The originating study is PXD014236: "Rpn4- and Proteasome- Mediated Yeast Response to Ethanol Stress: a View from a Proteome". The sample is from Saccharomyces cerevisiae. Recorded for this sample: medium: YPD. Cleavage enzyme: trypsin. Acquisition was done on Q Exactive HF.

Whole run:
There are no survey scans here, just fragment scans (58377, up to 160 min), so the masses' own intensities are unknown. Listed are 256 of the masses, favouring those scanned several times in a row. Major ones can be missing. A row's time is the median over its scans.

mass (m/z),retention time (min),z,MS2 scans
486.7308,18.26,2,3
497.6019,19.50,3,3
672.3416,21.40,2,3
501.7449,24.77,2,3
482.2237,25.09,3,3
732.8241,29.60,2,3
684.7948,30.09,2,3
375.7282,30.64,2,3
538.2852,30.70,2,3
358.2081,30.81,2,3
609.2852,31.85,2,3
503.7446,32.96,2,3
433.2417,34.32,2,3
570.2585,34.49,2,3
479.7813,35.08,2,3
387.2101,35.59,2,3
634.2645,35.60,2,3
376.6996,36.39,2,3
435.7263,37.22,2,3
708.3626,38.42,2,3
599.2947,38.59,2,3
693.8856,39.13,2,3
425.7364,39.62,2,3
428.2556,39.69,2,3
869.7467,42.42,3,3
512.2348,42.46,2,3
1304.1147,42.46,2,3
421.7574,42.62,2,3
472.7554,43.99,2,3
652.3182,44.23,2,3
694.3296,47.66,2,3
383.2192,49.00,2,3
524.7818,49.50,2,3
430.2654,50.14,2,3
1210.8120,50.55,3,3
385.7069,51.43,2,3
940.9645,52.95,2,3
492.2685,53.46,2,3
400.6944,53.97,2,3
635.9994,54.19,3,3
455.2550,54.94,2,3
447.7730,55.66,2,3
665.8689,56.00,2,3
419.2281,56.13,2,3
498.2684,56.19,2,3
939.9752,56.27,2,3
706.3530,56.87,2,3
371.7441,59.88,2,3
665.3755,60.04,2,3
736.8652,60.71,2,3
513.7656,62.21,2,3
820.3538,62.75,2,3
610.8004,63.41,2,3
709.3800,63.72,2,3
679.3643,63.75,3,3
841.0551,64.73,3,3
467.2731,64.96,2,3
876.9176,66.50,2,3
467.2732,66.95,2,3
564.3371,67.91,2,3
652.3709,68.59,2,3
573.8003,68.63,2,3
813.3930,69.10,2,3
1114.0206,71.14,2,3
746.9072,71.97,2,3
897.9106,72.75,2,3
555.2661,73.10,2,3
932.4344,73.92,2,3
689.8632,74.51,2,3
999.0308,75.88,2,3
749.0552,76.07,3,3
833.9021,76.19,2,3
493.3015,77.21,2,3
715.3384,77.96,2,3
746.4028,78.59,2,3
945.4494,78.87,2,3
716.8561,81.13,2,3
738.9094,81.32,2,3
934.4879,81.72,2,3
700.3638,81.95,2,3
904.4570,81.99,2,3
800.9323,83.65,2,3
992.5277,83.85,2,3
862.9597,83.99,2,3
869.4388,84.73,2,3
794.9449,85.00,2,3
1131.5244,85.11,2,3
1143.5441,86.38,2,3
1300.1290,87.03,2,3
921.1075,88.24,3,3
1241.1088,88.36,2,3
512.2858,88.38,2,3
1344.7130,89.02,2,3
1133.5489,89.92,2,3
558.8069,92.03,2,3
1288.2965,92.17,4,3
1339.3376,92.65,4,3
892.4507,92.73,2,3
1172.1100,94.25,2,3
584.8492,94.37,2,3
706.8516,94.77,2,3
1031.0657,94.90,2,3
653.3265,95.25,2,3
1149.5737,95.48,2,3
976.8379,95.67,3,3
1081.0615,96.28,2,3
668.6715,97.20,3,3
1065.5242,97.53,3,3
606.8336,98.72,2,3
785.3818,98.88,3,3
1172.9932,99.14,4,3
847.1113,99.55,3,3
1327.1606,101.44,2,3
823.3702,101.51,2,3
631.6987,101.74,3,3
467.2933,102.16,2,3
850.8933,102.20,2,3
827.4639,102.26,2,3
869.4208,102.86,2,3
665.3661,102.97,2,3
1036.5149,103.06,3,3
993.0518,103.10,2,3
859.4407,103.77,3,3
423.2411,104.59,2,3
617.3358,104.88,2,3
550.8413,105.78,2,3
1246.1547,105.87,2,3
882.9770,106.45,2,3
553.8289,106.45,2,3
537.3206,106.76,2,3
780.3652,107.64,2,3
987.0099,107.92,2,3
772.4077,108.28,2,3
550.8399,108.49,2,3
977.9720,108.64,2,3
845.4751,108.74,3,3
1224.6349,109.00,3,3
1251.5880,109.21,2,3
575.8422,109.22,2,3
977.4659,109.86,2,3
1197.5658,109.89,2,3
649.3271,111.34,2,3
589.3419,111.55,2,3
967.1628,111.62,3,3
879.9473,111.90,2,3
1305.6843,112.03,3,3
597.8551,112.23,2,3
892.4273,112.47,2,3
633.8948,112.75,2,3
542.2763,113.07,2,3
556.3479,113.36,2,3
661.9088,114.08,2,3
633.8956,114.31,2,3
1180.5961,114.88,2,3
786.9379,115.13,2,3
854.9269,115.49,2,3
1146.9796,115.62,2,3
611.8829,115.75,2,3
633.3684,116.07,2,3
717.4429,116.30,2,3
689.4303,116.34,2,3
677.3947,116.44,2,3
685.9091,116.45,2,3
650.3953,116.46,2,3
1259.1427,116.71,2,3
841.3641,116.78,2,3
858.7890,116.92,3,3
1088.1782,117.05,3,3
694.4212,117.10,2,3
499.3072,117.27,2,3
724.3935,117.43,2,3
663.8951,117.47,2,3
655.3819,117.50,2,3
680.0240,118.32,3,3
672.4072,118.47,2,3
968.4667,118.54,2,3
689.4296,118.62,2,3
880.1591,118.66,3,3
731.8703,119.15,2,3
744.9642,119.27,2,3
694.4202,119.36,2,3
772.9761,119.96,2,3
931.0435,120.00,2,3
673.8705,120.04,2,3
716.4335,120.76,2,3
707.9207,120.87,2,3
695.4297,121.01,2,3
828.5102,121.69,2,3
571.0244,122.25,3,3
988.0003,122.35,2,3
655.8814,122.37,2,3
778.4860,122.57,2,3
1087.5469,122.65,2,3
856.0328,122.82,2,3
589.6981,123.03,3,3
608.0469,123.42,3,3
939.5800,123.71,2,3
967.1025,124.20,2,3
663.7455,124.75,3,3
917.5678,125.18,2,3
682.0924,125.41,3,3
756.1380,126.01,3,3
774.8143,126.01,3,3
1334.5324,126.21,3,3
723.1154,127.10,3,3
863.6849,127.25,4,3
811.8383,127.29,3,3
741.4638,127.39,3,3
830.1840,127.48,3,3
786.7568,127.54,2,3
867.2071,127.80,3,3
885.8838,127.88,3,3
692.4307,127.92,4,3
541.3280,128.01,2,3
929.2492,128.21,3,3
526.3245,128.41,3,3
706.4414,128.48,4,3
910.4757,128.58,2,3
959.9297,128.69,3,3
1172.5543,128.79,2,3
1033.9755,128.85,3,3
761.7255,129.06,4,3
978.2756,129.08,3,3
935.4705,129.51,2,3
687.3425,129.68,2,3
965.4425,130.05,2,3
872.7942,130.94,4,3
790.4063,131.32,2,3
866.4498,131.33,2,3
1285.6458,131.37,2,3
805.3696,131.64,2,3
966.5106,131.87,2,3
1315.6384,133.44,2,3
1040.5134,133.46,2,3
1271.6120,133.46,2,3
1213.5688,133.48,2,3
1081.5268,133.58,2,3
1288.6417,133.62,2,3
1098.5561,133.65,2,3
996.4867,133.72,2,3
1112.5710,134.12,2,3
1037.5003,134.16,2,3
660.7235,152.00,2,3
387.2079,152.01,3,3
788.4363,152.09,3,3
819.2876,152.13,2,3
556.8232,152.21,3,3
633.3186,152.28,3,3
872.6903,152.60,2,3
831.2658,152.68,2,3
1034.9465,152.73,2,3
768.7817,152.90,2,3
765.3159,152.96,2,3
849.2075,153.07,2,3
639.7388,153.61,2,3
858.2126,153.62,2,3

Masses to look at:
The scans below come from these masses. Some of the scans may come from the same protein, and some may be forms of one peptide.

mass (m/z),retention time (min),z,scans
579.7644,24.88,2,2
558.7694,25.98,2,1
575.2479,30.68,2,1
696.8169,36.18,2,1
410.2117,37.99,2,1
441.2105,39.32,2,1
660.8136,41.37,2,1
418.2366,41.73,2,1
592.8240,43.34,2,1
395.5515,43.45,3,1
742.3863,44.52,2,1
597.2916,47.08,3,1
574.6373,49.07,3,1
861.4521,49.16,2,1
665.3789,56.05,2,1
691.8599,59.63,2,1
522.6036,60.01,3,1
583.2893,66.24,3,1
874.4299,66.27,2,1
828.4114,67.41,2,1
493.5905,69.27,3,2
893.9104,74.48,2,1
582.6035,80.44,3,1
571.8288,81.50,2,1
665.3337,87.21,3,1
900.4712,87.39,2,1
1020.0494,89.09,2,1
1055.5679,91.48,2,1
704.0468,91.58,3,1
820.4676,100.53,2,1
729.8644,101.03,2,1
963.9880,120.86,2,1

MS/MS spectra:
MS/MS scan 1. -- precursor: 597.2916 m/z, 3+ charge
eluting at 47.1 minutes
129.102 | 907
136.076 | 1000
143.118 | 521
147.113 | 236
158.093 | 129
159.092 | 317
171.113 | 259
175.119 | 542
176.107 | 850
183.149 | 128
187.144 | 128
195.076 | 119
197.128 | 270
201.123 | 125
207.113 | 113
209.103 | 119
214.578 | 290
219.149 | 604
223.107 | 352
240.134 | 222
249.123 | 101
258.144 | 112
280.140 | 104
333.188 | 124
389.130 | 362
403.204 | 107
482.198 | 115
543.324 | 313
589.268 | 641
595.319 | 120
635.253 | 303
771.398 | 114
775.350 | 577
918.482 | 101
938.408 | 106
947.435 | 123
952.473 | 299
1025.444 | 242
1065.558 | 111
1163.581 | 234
Explained peaks:
y1 +R 175.119
y3 +AS 333.188
y5 +PL 543.324
y9 918.482
y12 +GST 1163.581
b2 +FT 249.123
y1-NH3 158.093
Peptide: FTPGSHGSTFGGNPLASR
Estimated probability: 0.90
Protein: Ornithine aminotransferase (CAR2, P07991)

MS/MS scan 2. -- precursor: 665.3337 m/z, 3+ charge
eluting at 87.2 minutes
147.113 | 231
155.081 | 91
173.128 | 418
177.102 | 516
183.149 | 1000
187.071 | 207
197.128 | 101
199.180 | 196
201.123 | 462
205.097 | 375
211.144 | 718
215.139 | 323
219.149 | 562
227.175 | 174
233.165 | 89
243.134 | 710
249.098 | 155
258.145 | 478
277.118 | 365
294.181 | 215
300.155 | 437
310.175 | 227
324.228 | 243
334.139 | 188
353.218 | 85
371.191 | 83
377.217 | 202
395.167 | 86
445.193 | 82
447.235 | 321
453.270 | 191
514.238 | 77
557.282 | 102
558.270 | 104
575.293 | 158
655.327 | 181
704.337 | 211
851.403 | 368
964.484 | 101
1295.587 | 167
Explained peaks:
y1 +K 147.113
y2 +Y 310.175
y3 +H 447.235
y4 +Q 575.293
y5 +E 704.337
y6 +F 851.403
y7 +L 964.484
y10 +SDE 1295.587
y4-H2O 557.282
y4-NH3 558.270
a2 219.149
internal-PLL 324.228
internal-EQH 395.167
internal-LESD 445.193
internal-PLLE 453.270
internal-PLLESD 655.327
Peptide: VFPLLESDELFEQHYK
Estimated probability: 0.99
Protein: Polyadenylate-binding protein, cytoplasmic and nuclear (PAB1, P04147)

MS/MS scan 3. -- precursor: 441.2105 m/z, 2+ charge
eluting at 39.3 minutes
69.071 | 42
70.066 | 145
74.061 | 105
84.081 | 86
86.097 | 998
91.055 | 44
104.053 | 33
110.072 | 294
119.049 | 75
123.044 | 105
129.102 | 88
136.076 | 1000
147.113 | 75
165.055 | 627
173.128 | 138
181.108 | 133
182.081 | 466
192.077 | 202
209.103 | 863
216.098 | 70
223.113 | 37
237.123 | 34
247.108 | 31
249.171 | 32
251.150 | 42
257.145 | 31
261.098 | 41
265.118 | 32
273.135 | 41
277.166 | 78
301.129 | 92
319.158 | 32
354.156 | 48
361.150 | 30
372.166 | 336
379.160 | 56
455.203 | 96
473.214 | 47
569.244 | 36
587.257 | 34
Explained peaks:
y1 +Y 182.081
b2 +AH 209.103
b3 +Y 372.166
b4 +T 473.214
b5 +N 587.257
b3-H2O 354.156
b4-H2O 455.203
b5-H2O 569.244
a2 181.108
internal-TN 216.098
internal-YT-CO 237.123
internal-YT-H2O 247.108
internal-YT 265.118
internal-HY-CO 273.135
internal-HY 301.129
internal-YTN-H2O 361.150
internal-YTN 379.160
imm. T 74.061
imm. L/I 86.097
imm. H 110.072
imm. Y 136.076
Peptide: AHYTNLY
Estimated probability: 0.98
Protein: Polyadenylate-binding protein, cytoplasmic and nuclear (PAB1, P04147)

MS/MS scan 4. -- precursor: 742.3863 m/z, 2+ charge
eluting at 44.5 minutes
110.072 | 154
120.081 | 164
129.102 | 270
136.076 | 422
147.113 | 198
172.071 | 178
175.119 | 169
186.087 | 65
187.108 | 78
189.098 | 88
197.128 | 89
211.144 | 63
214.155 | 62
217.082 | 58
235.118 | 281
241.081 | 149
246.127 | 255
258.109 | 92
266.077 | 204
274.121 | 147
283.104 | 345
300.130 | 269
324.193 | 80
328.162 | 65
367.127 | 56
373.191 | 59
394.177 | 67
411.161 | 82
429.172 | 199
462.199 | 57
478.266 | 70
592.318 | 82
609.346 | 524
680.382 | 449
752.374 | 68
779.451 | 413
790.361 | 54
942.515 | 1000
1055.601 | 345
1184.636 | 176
Explained peaks:
y1 +R 175.119
y5 609.346
y6 +A 680.382
y7 +V 779.451
y8 +Y 942.515
y9 +I 1055.601
y10 +E 1184.636
b2 +NG 172.071
b3 +Q 300.130
b4 +E 429.172
y5-NH3 592.318
b3-NH3 283.104
b4-H2O 411.161
internal-GQ 186.087
internal-PH 235.118
internal-QE 258.109
imm. H 110.072
imm. Y 136.076
Peptide: NGQEIYVAPHLSR
Estimated probability: 0.99
Protein: Polyadenylate-binding protein, cytoplasmic and nuclear (PAB1, P04147)

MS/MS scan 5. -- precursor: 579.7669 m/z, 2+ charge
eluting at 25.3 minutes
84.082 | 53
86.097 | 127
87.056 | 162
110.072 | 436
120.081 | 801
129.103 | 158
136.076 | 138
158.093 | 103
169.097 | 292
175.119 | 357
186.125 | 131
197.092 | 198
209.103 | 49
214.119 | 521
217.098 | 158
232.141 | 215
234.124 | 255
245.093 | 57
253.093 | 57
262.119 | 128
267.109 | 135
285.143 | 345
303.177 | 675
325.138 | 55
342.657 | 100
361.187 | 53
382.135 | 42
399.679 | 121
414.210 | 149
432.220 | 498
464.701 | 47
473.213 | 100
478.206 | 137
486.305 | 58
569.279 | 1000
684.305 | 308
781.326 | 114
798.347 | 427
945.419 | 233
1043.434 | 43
Explained peaks:
y1 +R 175.119
y2 +G 232.141
y3 +A 303.177
y4 +E 432.220
y5 +H 569.279
y5^2 285.143
y6 +D 684.305
y6^2 342.657
y7 +N 798.347
y7^2 399.679
y8 +F 945.419
y8^2 473.213
b2 +VN 214.119
b3 +F 361.187
y1-NH3 158.093
y4-H2O 414.210
y7-NH3 781.326
y8-NH3^2 464.701
b2-NH3 197.092
a2 186.125
internal-NF-CO 234.124
internal-DH 253.093
internal-NF 262.119
internal-HE 267.109
internal-DHE 382.135
imm. N 87.056
imm. H 110.072
imm. F 120.081
Peptide: VNFNDHEAGR
Estimated probability: 0.99
Protein: Polyadenylate-binding protein, cytoplasmic and nuclear (PAB1, P04147)

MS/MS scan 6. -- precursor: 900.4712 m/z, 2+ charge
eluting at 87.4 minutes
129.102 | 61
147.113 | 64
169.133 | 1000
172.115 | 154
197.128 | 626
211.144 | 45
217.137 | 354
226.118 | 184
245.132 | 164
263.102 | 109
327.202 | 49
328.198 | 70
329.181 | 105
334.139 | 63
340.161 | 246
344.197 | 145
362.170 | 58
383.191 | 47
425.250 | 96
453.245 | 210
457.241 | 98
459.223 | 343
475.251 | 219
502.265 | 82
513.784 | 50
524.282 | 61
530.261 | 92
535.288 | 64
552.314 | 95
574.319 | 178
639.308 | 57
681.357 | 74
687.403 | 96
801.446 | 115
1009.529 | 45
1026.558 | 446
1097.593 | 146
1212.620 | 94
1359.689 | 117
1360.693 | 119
Explained peaks: none made
Peptide: unknown

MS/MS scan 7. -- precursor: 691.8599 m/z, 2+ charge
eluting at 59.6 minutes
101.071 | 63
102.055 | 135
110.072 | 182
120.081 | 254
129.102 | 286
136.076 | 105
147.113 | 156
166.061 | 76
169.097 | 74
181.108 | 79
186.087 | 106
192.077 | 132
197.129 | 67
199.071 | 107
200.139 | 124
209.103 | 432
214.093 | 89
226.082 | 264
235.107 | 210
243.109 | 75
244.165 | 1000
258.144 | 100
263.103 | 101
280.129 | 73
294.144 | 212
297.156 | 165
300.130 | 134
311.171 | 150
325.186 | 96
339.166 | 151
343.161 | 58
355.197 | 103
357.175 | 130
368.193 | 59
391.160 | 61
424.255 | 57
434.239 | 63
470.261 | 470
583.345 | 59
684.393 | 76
Explained peaks:
y1 +K 147.113
y2 +P 244.165
y4 +PE 470.261
y5 +I 583.345
y6 +T 684.393
b3 +ENL 357.175
y1-H2O 129.102
y3-H2O 355.197
b2-H2O 226.082
b3-H2O 339.166
a1 102.055
internal-ENV 343.161
Peptide: ENLENVTIPEPK
Estimated probability: 0.99
Protein: Pre-rRNA-processing protein RIX1 (RIX1, P38883)

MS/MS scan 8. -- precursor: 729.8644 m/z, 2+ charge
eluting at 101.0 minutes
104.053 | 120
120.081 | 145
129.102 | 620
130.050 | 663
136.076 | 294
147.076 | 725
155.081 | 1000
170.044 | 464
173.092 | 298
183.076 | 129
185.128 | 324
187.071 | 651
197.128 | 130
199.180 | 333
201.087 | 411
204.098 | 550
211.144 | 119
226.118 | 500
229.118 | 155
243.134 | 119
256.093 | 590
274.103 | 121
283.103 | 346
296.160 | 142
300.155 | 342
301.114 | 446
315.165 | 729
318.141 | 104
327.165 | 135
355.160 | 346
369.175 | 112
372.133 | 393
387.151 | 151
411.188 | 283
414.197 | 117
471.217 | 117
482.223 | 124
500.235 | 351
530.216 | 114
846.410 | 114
Explained peaks:
y1 +Q 147.076
y2 +G 204.098
y3 +N 318.141
y8 846.410
b2 +EA 201.087
b5 +IDA 500.235
y1-NH3 130.050
y2-NH3 187.071
y3-NH3 301.114
y4-NH3 414.197
b2-H2O 183.076
b3-H2O 296.160
b4-H2O 411.188
b5-H2O 482.223
a2 173.092
internal-AI 185.128
internal-ID 229.118
internal-AID 300.155
imm. M 104.053
Peptide: EAIDALNGMLLNGQ
Estimated probability: 0.90
Protein: Polyadenylate-binding protein, cytoplasmic and nuclear (PAB1, P04147)

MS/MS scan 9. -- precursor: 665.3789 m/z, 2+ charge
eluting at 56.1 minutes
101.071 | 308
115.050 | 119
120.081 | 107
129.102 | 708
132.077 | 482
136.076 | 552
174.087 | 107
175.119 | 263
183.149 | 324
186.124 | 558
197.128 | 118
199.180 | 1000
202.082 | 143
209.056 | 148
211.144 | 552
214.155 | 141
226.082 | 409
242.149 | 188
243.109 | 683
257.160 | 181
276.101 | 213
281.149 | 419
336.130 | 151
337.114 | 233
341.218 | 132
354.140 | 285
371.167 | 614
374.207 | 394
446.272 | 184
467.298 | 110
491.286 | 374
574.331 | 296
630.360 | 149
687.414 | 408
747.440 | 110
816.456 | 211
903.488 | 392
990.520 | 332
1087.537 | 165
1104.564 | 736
Explained peaks:
y2 +YV 281.149
y4 +PL 491.286
y7 +AGK 747.440
b2 +NQ 243.109
b3 +Q 371.167
b2-NH3 226.082
b3-NH3 354.140
internal-AGK 257.160
internal-QIV 341.218
internal-PLY 374.207
imm. Q 101.071
imm. Y 136.076
Peptide: NQQIVAGKPLYV
Estimated probability: 0.85
Lower-ranked matches: other - 0.15
Protein: Polyadenylate-binding protein, cytoplasmic and nuclear (PAB1, P04147)

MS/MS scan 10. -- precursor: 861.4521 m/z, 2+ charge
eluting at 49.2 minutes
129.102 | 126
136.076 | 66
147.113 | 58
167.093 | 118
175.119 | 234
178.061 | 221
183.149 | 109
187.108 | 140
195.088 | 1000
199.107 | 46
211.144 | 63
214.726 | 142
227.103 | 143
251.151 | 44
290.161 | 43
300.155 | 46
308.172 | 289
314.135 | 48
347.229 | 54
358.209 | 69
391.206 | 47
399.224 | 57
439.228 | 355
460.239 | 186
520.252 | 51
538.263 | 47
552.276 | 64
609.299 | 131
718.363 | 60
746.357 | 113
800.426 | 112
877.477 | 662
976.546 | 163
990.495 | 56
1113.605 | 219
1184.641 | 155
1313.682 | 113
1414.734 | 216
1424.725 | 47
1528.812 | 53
Explained peaks:
y1 +R 175.119
y3 +TY 439.228
y7 877.477
y8 +V 976.546
y9 +H 1113.605
y10 +A 1184.641
y11 +E 1313.682
y12 +T 1414.734
b2 +GH 195.088
b3 +I 308.172
b5 +TE 538.263
b6 +A 609.299
b7 +H 746.357
b3-H2O 290.161
b4-H2O 391.206
b5-H2O 520.252
a2 167.093
a7 718.363
internal-PI-CO 183.149
internal-PI 211.144
internal-HI 251.151
imm. Y 136.076
Peptide: GHITEAHVPIIDTYR
Estimated probability: 0.99
Protein: NADPH-dependent aldose reductase GRE3 (GRE3, P38715)

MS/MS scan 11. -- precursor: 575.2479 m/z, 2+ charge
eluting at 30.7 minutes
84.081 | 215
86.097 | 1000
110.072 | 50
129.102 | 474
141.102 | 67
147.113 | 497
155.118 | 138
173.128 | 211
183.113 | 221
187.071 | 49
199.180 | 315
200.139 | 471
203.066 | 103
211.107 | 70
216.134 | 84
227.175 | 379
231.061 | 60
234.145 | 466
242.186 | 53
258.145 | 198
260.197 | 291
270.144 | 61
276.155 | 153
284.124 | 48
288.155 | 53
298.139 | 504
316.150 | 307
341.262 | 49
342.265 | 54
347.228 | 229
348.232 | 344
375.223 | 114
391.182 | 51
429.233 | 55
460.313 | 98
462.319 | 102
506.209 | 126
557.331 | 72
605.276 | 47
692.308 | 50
Explained peaks:
y1 +K 147.113
y2 +E 276.155
y3 +D 391.182
y4 +D 506.209
y5 +V 605.276
y6 +S 692.308
y1-H2O 129.102
y2-H2O 258.145
b2-NH3 211.107
a2 200.139
imm. K-NH3 84.081
imm. L/I 86.097
Peptide: NLDDSVDDEK
Estimated probability: 0.99
Protein: Polyadenylate-binding protein, cytoplasmic and nuclear (PAB1, P04147)

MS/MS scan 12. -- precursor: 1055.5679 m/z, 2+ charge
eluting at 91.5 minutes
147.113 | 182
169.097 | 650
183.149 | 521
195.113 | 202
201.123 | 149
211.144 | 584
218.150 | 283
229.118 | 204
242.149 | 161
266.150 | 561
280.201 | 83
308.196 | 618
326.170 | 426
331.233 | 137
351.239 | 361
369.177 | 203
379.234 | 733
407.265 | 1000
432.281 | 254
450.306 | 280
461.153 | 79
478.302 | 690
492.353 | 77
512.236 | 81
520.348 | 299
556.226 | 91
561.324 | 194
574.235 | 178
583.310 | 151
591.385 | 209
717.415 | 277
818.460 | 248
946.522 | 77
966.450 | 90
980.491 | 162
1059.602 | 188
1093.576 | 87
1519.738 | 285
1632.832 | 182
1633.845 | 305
Explained peaks:
y1 +K 147.113
y2 +A 218.150
y3 +I 331.233
y4 +T 432.281
y5 +E 561.324
y7 +GV 717.415
y8 +T 818.460
y9 +Q 946.522
y10 +L 1059.602
y14 1519.738
y15 +I 1632.832
b2 +AP 169.097
b3 +P 266.150
b4 +L 379.234
b5 +V 478.302
b6 +I 591.385
y2-NH3 201.123
a4 351.239
a5 450.306
internal-PL-CO 183.149
internal-PP 195.113
internal-PL 211.144
internal-DL 229.118
internal-LQ 242.149
internal-PPL 308.196
internal-PPLV 407.265
internal-SEED 461.153
internal-PPLVI 520.348
y15 13C 1633.845
Peptide: APPLVISEEDLQTGVETIAK
Estimated probability: 0.99
Protein: Ornithine aminotransferase (CAR2, P07991)

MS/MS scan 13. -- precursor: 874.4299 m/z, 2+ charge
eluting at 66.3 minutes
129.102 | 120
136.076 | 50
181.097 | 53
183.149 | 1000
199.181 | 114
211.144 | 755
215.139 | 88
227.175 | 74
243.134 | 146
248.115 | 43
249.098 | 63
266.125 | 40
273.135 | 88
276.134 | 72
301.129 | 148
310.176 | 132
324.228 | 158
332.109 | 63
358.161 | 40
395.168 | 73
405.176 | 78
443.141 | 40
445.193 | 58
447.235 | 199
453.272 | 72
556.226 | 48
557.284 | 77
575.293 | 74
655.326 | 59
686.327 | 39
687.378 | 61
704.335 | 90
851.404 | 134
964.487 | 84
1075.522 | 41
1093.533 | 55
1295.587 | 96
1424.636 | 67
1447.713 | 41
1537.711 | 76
Compared with scan 2, the neutral mass is about 246.13 Da lighter. Recurring here: scan 2's y2, y3, y4, y5, y6, y7 and y10.
Explained peaks:
y2 +YK 310.176
y3 +H 447.235
y4 +Q 575.293
y5 +E 704.335
y6 +F 851.404
y7 +L 964.487
y8 +E 1093.533
y10 +SD 1295.587
y11 +E 1424.636
y12 +L 1537.711
b2 +PL 211.144
b3 +L 324.228
b4 +E 453.272
b6 +SD 655.326
y1-H2O 129.102
y4-H2O 557.284
y5-H2O 686.327
y8-H2O 1075.522
a2 183.149
internal-LL-CO 199.181
internal-LE-CO 215.139
internal-LL 227.175
internal-LE 243.134
internal-QH 266.125
internal-HY-CO 273.135
internal-HY 301.129
internal-ESD 332.109
internal-DEL 358.161
internal-EQH 395.168
internal-FEQ 405.176
internal-LESD 445.193
imm. Y 136.076
Peptide: PLLESDELFEQHYK
Estimated probability: 0.99
Protein: Polyadenylate-binding protein, cytoplasmic and nuclear (PAB1, P04147)

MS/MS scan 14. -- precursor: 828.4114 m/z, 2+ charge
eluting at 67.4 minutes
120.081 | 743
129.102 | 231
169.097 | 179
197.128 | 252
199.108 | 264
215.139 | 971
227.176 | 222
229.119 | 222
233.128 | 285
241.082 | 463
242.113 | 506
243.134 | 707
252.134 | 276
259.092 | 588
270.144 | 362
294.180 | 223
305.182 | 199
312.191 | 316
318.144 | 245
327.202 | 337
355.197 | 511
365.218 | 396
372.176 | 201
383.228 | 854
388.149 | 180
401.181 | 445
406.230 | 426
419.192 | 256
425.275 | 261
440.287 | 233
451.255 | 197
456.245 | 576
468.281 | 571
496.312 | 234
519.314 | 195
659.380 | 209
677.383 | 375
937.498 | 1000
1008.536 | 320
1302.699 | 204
Explained peaks:
y3 +SAK 305.182
y4 +T 406.230
y5 +I 519.314
y7 +GT 677.383
y9 +PY 937.498
y10 +A 1008.536
b2 +LE 243.134
b3 +E 372.176
y1-H2O 129.102
a2 215.139
internal-PYG 318.144
internal-PYGT 419.192
imm. F 120.081
Peptide: LEEEFAPYGTITSAK
Estimated probability: 0.99
Protein: Polyadenylate-binding protein, cytoplasmic and nuclear (PAB1, P04147)

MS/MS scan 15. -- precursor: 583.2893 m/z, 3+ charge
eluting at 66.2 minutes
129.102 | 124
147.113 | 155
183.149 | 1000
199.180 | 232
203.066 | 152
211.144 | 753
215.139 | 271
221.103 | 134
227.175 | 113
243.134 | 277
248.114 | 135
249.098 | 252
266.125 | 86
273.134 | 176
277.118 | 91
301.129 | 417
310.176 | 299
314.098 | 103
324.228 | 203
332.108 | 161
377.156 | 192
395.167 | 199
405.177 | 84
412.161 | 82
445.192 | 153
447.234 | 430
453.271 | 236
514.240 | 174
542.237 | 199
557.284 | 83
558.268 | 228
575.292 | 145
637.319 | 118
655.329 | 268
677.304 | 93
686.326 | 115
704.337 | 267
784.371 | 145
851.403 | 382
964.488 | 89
Same neutral mass as scan 13, in a different charge state and at about the same time. Shared peaks include that scan's b4, b6, y2, y3, y4, y5, y6 and y7.
Explained peaks:
y1 +K 147.113
y2 +Y 310.176
y3 +H 447.234
y4 +Q 575.292
y5 +E 704.337
y6 +F 851.403
y7 +L 964.488
b2 +PL 211.144
b3 +L 324.228
b4 +E 453.271
b6 +SD 655.329
b7 +E 784.371
y1-H2O 129.102
y4-H2O 557.284
y4-NH3 558.268
y5-H2O 686.326
b6-H2O 637.319
a2 183.149
internal-LL-CO 199.180
internal-SD 203.066
internal-LE-CO 215.139
internal-LL 227.175
internal-LE 243.134
internal-QH 266.125
internal-HY-CO 273.134
internal-FE 277.118
internal-HY 301.129
internal-ESD-H2O 314.098
internal-ESD 332.108
internal-EQH-H2O 377.156
internal-EQH 395.167
internal-FEQ 405.177
internal-LESD 445.192
internal-FEQH 542.237
Peptide: PLLESDELFEQHYK
Estimated probability: 0.99
Protein: Polyadenylate-binding protein, cytoplasmic and nuclear (PAB1, P04147)

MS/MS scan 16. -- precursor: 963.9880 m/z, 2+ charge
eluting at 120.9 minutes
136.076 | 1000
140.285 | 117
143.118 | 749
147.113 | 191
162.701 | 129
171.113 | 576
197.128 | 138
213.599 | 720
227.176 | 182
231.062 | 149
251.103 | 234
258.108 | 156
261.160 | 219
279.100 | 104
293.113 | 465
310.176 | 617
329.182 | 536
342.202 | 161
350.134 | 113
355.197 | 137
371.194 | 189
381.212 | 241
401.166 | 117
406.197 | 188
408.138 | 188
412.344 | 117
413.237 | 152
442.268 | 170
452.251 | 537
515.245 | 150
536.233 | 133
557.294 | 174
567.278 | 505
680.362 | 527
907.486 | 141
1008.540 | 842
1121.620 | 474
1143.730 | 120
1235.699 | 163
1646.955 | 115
Explained peaks:
y1 +K 147.113
y2 +Y 310.176
y3 +A 381.212
y4 +A 452.251
y5 +D 567.278
y6 +I 680.362
y8 +NL 907.486
y9 +T 1008.540
y10 +I 1121.620
b2 +GL 171.113
b4 +DD 401.166
a2 143.118
internal-LI 227.176
internal-DD 231.062
internal-DAA 258.108
internal-YE 293.113
internal-ITN 329.182
internal-LID 342.202
internal-IDAA 371.194
internal-YEL 406.197
internal-DYE 408.138
internal-LIDA 413.237
internal-LITN 442.268
imm. Y 136.076
Peptide: GLDDYELITNLIDAAYK
Estimated probability: 0.99
Protein: N-terminal acetyltransferase B complex subunit MDM20 (MDM20, Q12387)

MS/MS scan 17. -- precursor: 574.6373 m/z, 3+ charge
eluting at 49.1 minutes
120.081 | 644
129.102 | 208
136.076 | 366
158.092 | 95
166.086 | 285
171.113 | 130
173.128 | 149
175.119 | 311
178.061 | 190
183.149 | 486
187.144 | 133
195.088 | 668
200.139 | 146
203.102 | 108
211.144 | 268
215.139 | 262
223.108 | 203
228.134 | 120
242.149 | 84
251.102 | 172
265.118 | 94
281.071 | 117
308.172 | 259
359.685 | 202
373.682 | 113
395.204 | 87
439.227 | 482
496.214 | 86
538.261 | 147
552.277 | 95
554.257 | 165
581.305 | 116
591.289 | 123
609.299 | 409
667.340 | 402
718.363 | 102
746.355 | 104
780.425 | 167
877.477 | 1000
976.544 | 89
The same neutral mass as scan 10, in a different charge state and at about the same time. The peaks in common include scan 10's b3, b5, b6, b7, y1, y3, y7 and y8.
Explained peaks:
y1 +R 175.119
y3 +TY 439.227
y4 +D 554.257
y5 +I 667.340
y6 +I 780.425
y7 +P 877.477
y8 +V 976.544
b2 +GH 195.088
b3 +I 308.172
b5 +TE 538.261
b6 +A 609.299
b7 +H 746.355
b7^2 373.682
y1-NH3 158.092
b6-H2O 591.289
a6 581.305
a7 718.363
internal-PI-CO 183.149
internal-IT-CO 187.144
internal-PI 211.144
internal-IT 215.139
internal-TY 265.118
imm. Y 136.076
Peptide: GHITEAHVPIIDTYR
Estimated probability: 0.99
Protein: NADPH-dependent aldose reductase GRE3 (GRE3, P38715)

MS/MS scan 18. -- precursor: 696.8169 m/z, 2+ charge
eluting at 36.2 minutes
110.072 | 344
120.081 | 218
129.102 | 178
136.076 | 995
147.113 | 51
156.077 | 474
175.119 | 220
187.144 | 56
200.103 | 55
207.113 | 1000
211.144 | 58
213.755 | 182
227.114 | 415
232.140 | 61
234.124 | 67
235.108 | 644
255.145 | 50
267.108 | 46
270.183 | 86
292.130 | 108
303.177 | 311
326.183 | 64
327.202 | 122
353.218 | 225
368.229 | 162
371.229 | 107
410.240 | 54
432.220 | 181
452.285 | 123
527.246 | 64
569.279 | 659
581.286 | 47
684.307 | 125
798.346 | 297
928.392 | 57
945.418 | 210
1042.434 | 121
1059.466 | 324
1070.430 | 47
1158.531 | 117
Against scan 5, the neutral mass is about 234.10 Da heavier. Shared peaks include scan 5's y1, y2, y3, y4, y5, y6, y7 and y8.
Explained peaks:
y1 +R 175.119
y2 +G 232.140
y3 +A 303.177
y4 +E 432.220
y5 +H 569.279
y6 +D 684.307
y7 +N 798.346
y8 +F 945.418
y9 +N 1059.466
y10 +V 1158.531
b2 +AY 235.108
y8-NH3 928.392
y9-NH3 1042.434
a2 207.113
internal-HE 267.108
imm. H 110.072
imm. F 120.081
imm. Y 136.076
Peptide: AYVNFNDHEAGR
Estimated probability: 0.99
Protein: Polyadenylate-binding protein, cytoplasmic and nuclear (PAB1, P04147)

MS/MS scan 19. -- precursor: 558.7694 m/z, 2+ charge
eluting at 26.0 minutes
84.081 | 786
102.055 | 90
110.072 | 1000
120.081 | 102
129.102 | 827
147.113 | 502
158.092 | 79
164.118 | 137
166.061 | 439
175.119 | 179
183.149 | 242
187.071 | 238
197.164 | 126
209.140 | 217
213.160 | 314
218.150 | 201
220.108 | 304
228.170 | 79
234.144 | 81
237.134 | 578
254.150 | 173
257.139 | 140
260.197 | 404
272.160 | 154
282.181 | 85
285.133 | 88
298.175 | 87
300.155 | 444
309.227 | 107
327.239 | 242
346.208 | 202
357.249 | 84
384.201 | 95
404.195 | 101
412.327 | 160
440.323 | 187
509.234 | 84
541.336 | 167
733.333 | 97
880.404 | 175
Explained peaks:
y1 +K 147.113
y2 +A 218.150
y4 +GA 346.208
y7 +EEE 733.333
y8 +F 880.404
y9^2 +H 509.234
b2 +VH 237.134
b3 +F 384.201
y1-H2O 129.102
y3-NH3 272.160
a2 209.140
imm. K-NH3 84.081
imm. E 102.055
imm. H 110.072
imm. F 120.081
Peptide: VHFEEEGAAK
Estimated probability: 0.99
Protein: Polyadenylate-binding protein, cytoplasmic and nuclear (PAB1, P04147)

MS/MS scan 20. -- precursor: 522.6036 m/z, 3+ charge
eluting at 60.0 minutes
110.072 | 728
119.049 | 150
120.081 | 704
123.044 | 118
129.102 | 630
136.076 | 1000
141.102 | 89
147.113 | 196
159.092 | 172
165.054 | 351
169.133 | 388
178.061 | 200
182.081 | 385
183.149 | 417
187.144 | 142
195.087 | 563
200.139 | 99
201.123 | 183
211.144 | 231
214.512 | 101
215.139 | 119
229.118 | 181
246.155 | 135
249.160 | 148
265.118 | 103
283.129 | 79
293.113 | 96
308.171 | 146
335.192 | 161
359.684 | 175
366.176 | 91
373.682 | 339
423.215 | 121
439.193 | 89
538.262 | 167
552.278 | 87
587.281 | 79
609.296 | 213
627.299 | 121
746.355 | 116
Compared with scan 10, this peptide measures about 156.10 Da lighter. Recurring here: scan 10's b2, b3, b5, b6 and b7. Shifted by that mass: scan 10's y3 to 283.129 (y2 here).
Explained peaks:
y1 +Y 182.081
y2 +T 283.129
b2 +GH 195.087
b3 +I 308.171
b5 +TE 538.262
b6 +A 609.296
b7 +H 746.355
b7^2 373.682
b8^2 +V 423.215
y2-H2O 265.118
internal-PI-CO 183.149
internal-IT-CO 187.144
internal-ID-CO 201.123
internal-PI 211.144
internal-IT 215.139
internal-ID 229.118
internal-TEAH 439.193
imm. H 110.072
imm. Y 136.076
Peptide: GHITEAHVPIIDTY
Estimated probability: 0.99
Protein: NADPH-dependent aldose reductase GRE3 (GRE3, P38715)

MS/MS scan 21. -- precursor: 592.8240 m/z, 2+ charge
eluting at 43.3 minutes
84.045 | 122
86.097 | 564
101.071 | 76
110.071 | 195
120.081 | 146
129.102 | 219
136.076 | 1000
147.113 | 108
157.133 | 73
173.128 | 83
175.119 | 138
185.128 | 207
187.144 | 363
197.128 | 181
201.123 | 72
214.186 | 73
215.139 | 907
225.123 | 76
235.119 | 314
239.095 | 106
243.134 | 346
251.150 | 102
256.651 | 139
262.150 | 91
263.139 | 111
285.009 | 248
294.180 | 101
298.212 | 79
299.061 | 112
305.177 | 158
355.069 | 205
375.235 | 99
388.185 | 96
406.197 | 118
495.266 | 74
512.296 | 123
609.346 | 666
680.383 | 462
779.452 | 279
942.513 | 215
Against scan 4, the neutral mass is about 299.12 Da lighter. Recurring here: scan 4's y1, y5, y6, y7 and y8.
Explained peaks:
y1 +R 175.119
y2 +S 262.150
y3 +L 375.235
y4 +H 512.296
y5 +P 609.346
y5^2 305.177
y6 +A 680.383
y7 +V 779.452
y8 +Y 942.513
b2 +EI 243.134
b3 +Y 406.197
y4-NH3 495.266
b2-H2O 225.123
b3-H2O 388.185
a2 215.139
internal-LS-CO 173.128
internal-LS 201.123
internal-PH 235.119
internal-HL 251.150
internal-YV 263.139
imm. E-H2O 84.045
imm. L/I 86.097
imm. H 110.071
imm. Y 136.076
Peptide: EIYVAPHLSR
Estimated probability: 0.99
Protein: Polyadenylate-binding protein, cytoplasmic and nuclear (PAB1, P04147)

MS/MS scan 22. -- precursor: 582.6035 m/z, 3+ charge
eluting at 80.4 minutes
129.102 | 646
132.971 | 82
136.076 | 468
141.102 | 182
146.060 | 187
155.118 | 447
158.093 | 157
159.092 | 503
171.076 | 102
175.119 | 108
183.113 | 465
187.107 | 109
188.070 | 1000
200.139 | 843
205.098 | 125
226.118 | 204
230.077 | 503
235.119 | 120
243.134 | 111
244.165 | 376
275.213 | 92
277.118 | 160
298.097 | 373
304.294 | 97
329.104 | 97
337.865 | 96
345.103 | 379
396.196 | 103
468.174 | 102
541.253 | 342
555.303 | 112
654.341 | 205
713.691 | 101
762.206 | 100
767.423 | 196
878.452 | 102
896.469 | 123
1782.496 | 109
Explained peaks:
y2 +PK 244.165
y4 +C(cam)H 541.253
y5 +L 654.341
y6 +L 767.423
y7 +E 896.469
y1-H2O 129.102
y7-H2O 878.452
a2 200.139
internal-NDD 345.103
Peptide: NINDDMFELLC(cam)HPK
Estimated probability: 0.90
Protein: Pre-rRNA-processing protein RIX1 (RIX1, P38883)

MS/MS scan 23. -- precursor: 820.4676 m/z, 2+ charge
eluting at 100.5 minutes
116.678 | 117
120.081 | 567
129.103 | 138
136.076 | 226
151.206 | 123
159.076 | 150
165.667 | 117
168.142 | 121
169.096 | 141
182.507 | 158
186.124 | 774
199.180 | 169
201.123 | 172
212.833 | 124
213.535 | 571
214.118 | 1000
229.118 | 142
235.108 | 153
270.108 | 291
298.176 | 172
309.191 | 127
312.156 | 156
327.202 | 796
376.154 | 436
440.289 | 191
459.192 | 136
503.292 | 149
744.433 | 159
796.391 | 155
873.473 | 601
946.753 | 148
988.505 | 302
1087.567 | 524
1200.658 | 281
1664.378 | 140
Explained peaks:
y5 503.292
y7 +IQ 744.433
y8 +E 873.473
y9 +D 988.505
y10 +V 1087.567
y11 +I 1200.658
b2 +NV 214.118
b3 +L 327.202
b4 +L 440.289
b3-H2O 309.191
a2 186.124
internal-TG 159.076
Peptide: NVLLIVDEIQTGIGR
Estimated probability: 0.99
Protein: Ornithine aminotransferase (CAR2, P07991)

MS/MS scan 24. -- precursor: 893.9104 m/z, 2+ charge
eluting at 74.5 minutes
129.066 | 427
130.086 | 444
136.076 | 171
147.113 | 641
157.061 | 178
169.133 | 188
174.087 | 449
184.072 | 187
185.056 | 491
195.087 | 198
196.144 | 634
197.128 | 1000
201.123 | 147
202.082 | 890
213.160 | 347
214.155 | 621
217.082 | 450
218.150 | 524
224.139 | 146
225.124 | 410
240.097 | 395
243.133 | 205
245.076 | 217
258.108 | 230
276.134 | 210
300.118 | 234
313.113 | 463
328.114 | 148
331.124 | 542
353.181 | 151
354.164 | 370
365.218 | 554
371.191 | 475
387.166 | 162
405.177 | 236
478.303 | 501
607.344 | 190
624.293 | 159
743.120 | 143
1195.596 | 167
Explained peaks:
y1 +K 147.113
y2 +A 218.150
y3 +F 365.218
y4 +L 478.303
y5 +E 607.344
b2 +NS 202.082
b3 +E 331.124
y1-NH3 130.086
y2-NH3 201.123
b2-H2O 184.072
b2-NH3 185.056
b3-H2O 313.113
a2 174.087
internal-SE 217.082
internal-EL-H2O 225.124
internal-EQ-H2O 240.097
internal-EL 243.133
internal-DE 245.076
internal-EQ 258.108
internal-QF 276.134
internal-QEL-H2O 353.181
internal-QEL 371.191
internal-EQF-H2O 387.166
internal-EQF 405.177
Peptide: NSETTDEQFQELFAK
Estimated probability: 0.99
Protein: Polyadenylate-binding protein, cytoplasmic and nuclear (PAB1, P04147)

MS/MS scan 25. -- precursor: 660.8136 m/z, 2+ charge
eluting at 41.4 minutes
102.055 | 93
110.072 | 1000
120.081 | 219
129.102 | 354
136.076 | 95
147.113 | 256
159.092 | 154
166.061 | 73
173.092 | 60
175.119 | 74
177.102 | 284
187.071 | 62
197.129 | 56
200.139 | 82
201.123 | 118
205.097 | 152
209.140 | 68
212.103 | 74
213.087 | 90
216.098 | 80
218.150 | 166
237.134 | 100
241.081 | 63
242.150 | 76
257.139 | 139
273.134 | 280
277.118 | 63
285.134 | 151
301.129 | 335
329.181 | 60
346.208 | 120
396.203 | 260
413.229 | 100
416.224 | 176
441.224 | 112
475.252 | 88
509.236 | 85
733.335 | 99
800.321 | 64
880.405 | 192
Relative to scan 19, the neutral mass is about 204.09 Da heavier. The peaks in common include scan 19's y1, y2, y4, y7, y8 and y9^2. Moved by the same mass: scan 19's b2 to 441.224 (b4 here).
Explained peaks:
y1 +K 147.113
y2 +A 218.150
y4 +GA 346.208
y5 +E 475.252
y7 +EE 733.335
y8 +F 880.405
y9^2 +H 509.236
b2 +GF 205.097
b4 +VH 441.224
y1-H2O 129.102
y2-H2O 200.139
y2-NH3 201.123
y4-NH3 329.181
a2 177.102
a4 413.229
internal-EG 187.071
internal-VH-CO 209.140
internal-VH 237.134
internal-HF-CO 257.139
internal-FE 277.118
internal-HF 285.134
imm. E 102.055
imm. H 110.072
imm. F 120.081
Peptide: GFVHFEEEGAAK
Estimated probability: 0.99
Protein: Polyadenylate-binding protein, cytoplasmic and nuclear (PAB1, P04147)

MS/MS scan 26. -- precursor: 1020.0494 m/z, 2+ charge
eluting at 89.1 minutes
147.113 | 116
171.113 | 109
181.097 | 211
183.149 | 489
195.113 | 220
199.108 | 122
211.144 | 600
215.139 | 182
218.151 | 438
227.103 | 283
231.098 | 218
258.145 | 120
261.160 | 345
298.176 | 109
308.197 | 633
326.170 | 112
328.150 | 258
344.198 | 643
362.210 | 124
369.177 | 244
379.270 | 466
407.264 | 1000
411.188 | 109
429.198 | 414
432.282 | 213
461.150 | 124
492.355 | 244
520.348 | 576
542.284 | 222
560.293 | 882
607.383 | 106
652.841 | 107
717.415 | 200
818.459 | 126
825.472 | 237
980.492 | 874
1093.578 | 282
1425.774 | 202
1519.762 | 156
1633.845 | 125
Against scan 12, the neutral mass is about 71.04 Da lighter. Shared peaks include that scan's y1, y2, y4, y7 and y8. Shifted by that mass: that scan's b3 to 195.113 (b2 here), b4 to 308.197 (b3 here), b5 to 407.264 (b4 here), b6 to 520.348 (b5 here).
Explained peaks:
y1 +K 147.113
y2 +A 218.151
y4 +TI 432.282
y7 +GVE 717.415
y8 +T 818.459
b2 +PP 195.113
b3 +L 308.197
b4 +V 407.264
b5 +I 520.348
b6 +S 607.383
b9 +EED 980.492
b10 +L 1093.578
a4 379.270
a5 492.355
internal-PL-CO 183.149
internal-PL 211.144
internal-TI 215.139
internal-ET 231.098
internal-TGV 258.145
internal-SEED 461.150
Peptide: PPLVISEEDLQTGVETIAK
Estimated probability: 0.99
Protein: Ornithine aminotransferase (CAR2, P07991)

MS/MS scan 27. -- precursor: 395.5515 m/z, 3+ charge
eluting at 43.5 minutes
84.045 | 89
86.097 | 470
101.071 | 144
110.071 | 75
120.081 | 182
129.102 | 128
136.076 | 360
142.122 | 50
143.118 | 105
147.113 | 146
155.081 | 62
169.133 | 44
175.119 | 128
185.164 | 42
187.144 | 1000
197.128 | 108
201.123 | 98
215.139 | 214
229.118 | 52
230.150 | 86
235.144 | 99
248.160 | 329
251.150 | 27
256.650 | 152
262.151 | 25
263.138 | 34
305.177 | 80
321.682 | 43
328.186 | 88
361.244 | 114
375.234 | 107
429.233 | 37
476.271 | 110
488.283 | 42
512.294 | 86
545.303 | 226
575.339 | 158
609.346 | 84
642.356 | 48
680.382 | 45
Same neutral mass as scan 21, at another charge and at about the same time. The peaks in common include that scan's y1, y2, y3, y4, y5, y5^2 and y6.
Explained peaks:
y1 +R 175.119
y2 +S 262.151
y3 +L 375.234
y4 +H 512.294
y4^2 256.650
y5 +P 609.346
y5^2 305.177
y6 +A 680.382
a2 215.139
imm. E-H2O 84.045
imm. L/I 86.097
imm. H 110.071
imm. Y 136.076
Peptide: EIYVAPHLSR
Estimated probability: 0.99
Protein: Polyadenylate-binding protein, cytoplasmic and nuclear (PAB1, P04147)

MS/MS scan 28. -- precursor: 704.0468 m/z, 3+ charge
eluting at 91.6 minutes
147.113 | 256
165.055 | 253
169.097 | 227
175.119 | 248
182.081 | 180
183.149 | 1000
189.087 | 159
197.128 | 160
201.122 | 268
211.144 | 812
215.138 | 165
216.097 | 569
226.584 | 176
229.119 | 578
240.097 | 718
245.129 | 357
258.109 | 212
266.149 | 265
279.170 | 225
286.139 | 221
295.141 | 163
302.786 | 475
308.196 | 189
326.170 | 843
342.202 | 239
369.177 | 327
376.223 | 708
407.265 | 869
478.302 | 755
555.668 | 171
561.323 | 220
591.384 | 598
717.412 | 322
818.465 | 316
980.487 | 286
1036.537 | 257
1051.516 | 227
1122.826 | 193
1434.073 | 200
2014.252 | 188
Same neutral mass as scan 12, in a different charge state and at about the same time. Recurring here: scan 12's b2, b3, b5, b6, y1, y5, y7 and y8.
Explained peaks:
y1 +K 147.113
y5 561.323
y7 +GV 717.412
y8 +T 818.465
b2 +AP 169.097
b3 +P 266.149
b5 +LV 478.302
b6 +I 591.384
y2-NH3 201.122
internal-GVE 286.139
internal-PPL 308.196
internal-PPLV 407.265
Peptide: APPLVISEEDLQTGVETIAK
Estimated probability: 0.90
Protein: Ornithine aminotransferase (CAR2, P07991)

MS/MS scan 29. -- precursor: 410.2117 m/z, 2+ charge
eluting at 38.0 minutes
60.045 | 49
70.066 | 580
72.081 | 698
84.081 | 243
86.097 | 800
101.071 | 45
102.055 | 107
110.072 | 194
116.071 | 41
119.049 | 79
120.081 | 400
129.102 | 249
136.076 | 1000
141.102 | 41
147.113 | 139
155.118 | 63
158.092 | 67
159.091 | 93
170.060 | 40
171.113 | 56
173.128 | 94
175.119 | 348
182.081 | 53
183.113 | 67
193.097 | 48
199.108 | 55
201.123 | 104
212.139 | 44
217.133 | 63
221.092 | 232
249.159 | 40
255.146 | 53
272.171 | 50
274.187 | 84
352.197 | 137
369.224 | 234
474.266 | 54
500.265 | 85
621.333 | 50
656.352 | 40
Explained peaks:
y1 +R 175.119
y2 +P 272.171
y3 +P 369.224
y4 +M 500.265
y6 +GV 656.352
b2 +YG 221.092
y1-NH3 158.092
y2-NH3 255.146
y3-NH3 352.197
a2 193.097
imm. P 70.066
imm. V 72.081
imm. Y 136.076
Peptide: YGVMPPR
Estimated probability: 0.99
Protein: Polyadenylate-binding protein, cytoplasmic and nuclear (PAB1, P04147)

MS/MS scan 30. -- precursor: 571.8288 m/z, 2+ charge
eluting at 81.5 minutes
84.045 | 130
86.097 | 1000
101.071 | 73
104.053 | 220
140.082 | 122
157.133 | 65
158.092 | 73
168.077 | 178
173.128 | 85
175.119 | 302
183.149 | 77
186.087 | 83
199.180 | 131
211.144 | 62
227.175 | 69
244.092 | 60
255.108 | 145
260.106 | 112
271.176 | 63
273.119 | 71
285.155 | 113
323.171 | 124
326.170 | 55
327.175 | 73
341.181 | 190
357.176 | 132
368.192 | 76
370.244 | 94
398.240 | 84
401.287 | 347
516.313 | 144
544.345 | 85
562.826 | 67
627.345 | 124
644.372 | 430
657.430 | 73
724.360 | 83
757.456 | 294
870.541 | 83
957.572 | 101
Explained peaks:
y1 +R 175.119
y3 +LL 401.287
y4 +D 516.313
y5 +Q 644.372
y6 +I 757.456
y7 +L 870.541
y8 +S 957.572
b2 +QG 186.087
b3 +S 273.119
b6 +LIQ 627.345
y2-NH3 271.176
b2-H2O 168.077
b3-H2O 255.108
b4-H2O 368.192
b7-H2O 724.360
a1 101.071
a2 158.092
precursor-H2O^2 562.826
internal-LI-CO 199.180
internal-LI 227.175
internal-QD 244.092
internal-IQD 357.176
imm. Q-NH3 84.045
imm. L/I 86.097
Peptide: QGSLIQDLLR
Estimated probability: 0.99
Protein: NADPH-dependent aldose reductase GRE3 (GRE3, P38715)

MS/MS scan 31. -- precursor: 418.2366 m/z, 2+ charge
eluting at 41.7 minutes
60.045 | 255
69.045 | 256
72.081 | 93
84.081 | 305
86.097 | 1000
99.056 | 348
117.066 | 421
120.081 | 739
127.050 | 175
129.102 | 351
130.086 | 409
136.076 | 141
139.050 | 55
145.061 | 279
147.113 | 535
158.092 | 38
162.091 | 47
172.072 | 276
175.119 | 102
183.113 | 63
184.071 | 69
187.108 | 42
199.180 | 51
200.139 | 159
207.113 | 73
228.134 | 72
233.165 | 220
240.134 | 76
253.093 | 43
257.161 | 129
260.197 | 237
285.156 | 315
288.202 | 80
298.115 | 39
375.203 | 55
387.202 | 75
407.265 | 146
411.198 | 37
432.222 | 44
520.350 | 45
Explained peaks:
y1 +K 147.113
y2 +I 260.197
y3 +F 407.265
y4 +I 520.350
b2 +GS 145.061
y1-H2O 129.102
y1-NH3 130.086
b2-H2O 127.050
b3-H2O 184.071
b4-H2O 298.115
b5-H2O 411.198
a2 117.066
internal-GN 172.072
internal-NI-CO 200.139
internal-NI 228.134
internal-GNI 285.156
internal-NIF 375.203
internal-GNIF 432.222
imm. S 60.045
imm. K-NH3 84.081
imm. L/I 86.097
imm. F 120.081
Peptide: GSGNIFIK
Estimated probability: 0.99
Protein: Polyadenylate-binding protein, cytoplasmic and nuclear (PAB1, P04147)

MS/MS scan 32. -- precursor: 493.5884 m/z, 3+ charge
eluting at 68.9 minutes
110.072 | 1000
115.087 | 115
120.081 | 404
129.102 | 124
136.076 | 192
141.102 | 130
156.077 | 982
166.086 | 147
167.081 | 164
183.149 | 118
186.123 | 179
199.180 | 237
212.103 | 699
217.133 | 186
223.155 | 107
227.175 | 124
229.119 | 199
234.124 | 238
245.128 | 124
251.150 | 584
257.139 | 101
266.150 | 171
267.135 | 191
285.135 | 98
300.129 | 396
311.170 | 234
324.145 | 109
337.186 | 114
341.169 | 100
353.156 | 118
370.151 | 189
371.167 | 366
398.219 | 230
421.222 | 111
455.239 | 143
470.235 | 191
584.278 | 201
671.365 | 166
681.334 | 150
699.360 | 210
Explained peaks:
y1 +H 156.077
y3 +SG 300.129
y4 +A 371.167
y5 +V 470.235
y6 +N 584.278
y7 +P 681.334
y7^2 341.169
b2 +LH 251.150
b3 +F 398.219
b4 +G 455.239
b6 +PF 699.360
y4-H2O 353.156
a2 223.155
a6 671.365
internal-PN 212.103
internal-PF-CO 217.133
internal-PF 245.128
internal-HF-CO 257.139
internal-HF 285.135
internal-VPN 311.170
imm. H 110.072
imm. F 120.081
Peptide: LHFGPFVPNVASGH
Estimated probability: 0.99
Protein: Ornithine aminotransferase (CAR2, P07991)

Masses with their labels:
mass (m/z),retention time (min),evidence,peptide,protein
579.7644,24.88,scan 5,VNFNDHEAGR,PAB1
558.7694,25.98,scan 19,VHFEEEGAAK,PAB1
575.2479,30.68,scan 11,NLDDSVDDEK,PAB1
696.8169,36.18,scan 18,AYVNFNDHEAGR,PAB1
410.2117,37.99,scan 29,YGVMPPR,PAB1
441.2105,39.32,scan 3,AHYTNLY,PAB1
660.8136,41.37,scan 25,GFVHFEEEGAAK,PAB1
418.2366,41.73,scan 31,GSGNIFIK,PAB1
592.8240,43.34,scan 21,EIYVAPHLSR,PAB1
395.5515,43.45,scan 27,EIYVAPHLSR,PAB1
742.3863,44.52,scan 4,NGQEIYVAPHLSR,PAB1
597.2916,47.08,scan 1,FTPGSHGSTFGGNPLASR,CAR2
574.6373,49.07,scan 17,GHITEAHVPIIDTYR,GRE3
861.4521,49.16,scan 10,GHITEAHVPIIDTYR,GRE3
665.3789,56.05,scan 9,NQQIVAGKPLYV,PAB1
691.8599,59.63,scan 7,ENLENVTIPEPK,RIX1
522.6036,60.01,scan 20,GHITEAHVPIIDTY,GRE3
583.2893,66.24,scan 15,PLLESDELFEQHYK,PAB1
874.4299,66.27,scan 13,PLLESDELFEQHYK,PAB1
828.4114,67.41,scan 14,LEEEFAPYGTITSAK,PAB1
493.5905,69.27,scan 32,LHFGPFVPNVASGH,CAR2
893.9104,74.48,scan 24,NSETTDEQFQELFAK,PAB1
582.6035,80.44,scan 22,NINDDMFELLC(cam)HPK,RIX1
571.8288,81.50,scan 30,QGSLIQDLLR,GRE3
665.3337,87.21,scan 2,VFPLLESDELFEQHYK,PAB1
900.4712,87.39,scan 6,unlabelled,-
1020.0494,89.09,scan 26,PPLVISEEDLQTGVETIAK,CAR2
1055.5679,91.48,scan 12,APPLVISEEDLQTGVETIAK,CAR2
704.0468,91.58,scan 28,APPLVISEEDLQTGVETIAK,CAR2
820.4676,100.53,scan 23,NVLLIVDEIQTGIGR,CAR2
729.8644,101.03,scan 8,EAIDALNGMLLNGQ,PAB1
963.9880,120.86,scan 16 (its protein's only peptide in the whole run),GLDDYELITNLIDAAYK,MDM20 (rests on one peptide)

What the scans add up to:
- Scans 1, 12, 23, 26, 28 and 32: 5 peptides of Ornithine aminotransferase (CAR2, P07991). These scans cover residues 164-177, 235-249, 294-311 and 400-419 of its 424 residues.
- Scans 2, 3, 4, 5, 8, 9, 11, 13, 14, 15, 18, 19, 21, 24, 25, 27, 29 and 31: 16 peptides of Polyadenylate-binding protein, cytoplasmic and nuclear (PAB1, P04147). These scans cover residues 82-93, 124-131, 169-204, 216-222, 227-241, 328-352, 383-394, 443-449 and 542-557 of its 577 residues.
- Scans 7 and 22: 2 peptides of Pre-rRNA-processing protein RIX1 (RIX1, P38883). These scans cover residues 597-610 and 660-671 of its 763 residues.
- Scans 10, 17, 20 and 30: 3 peptides of NADPH-dependent aldose reductase GRE3 (GRE3, P38715). These scans cover residues 139-153 and 173-182 of its 327 residues.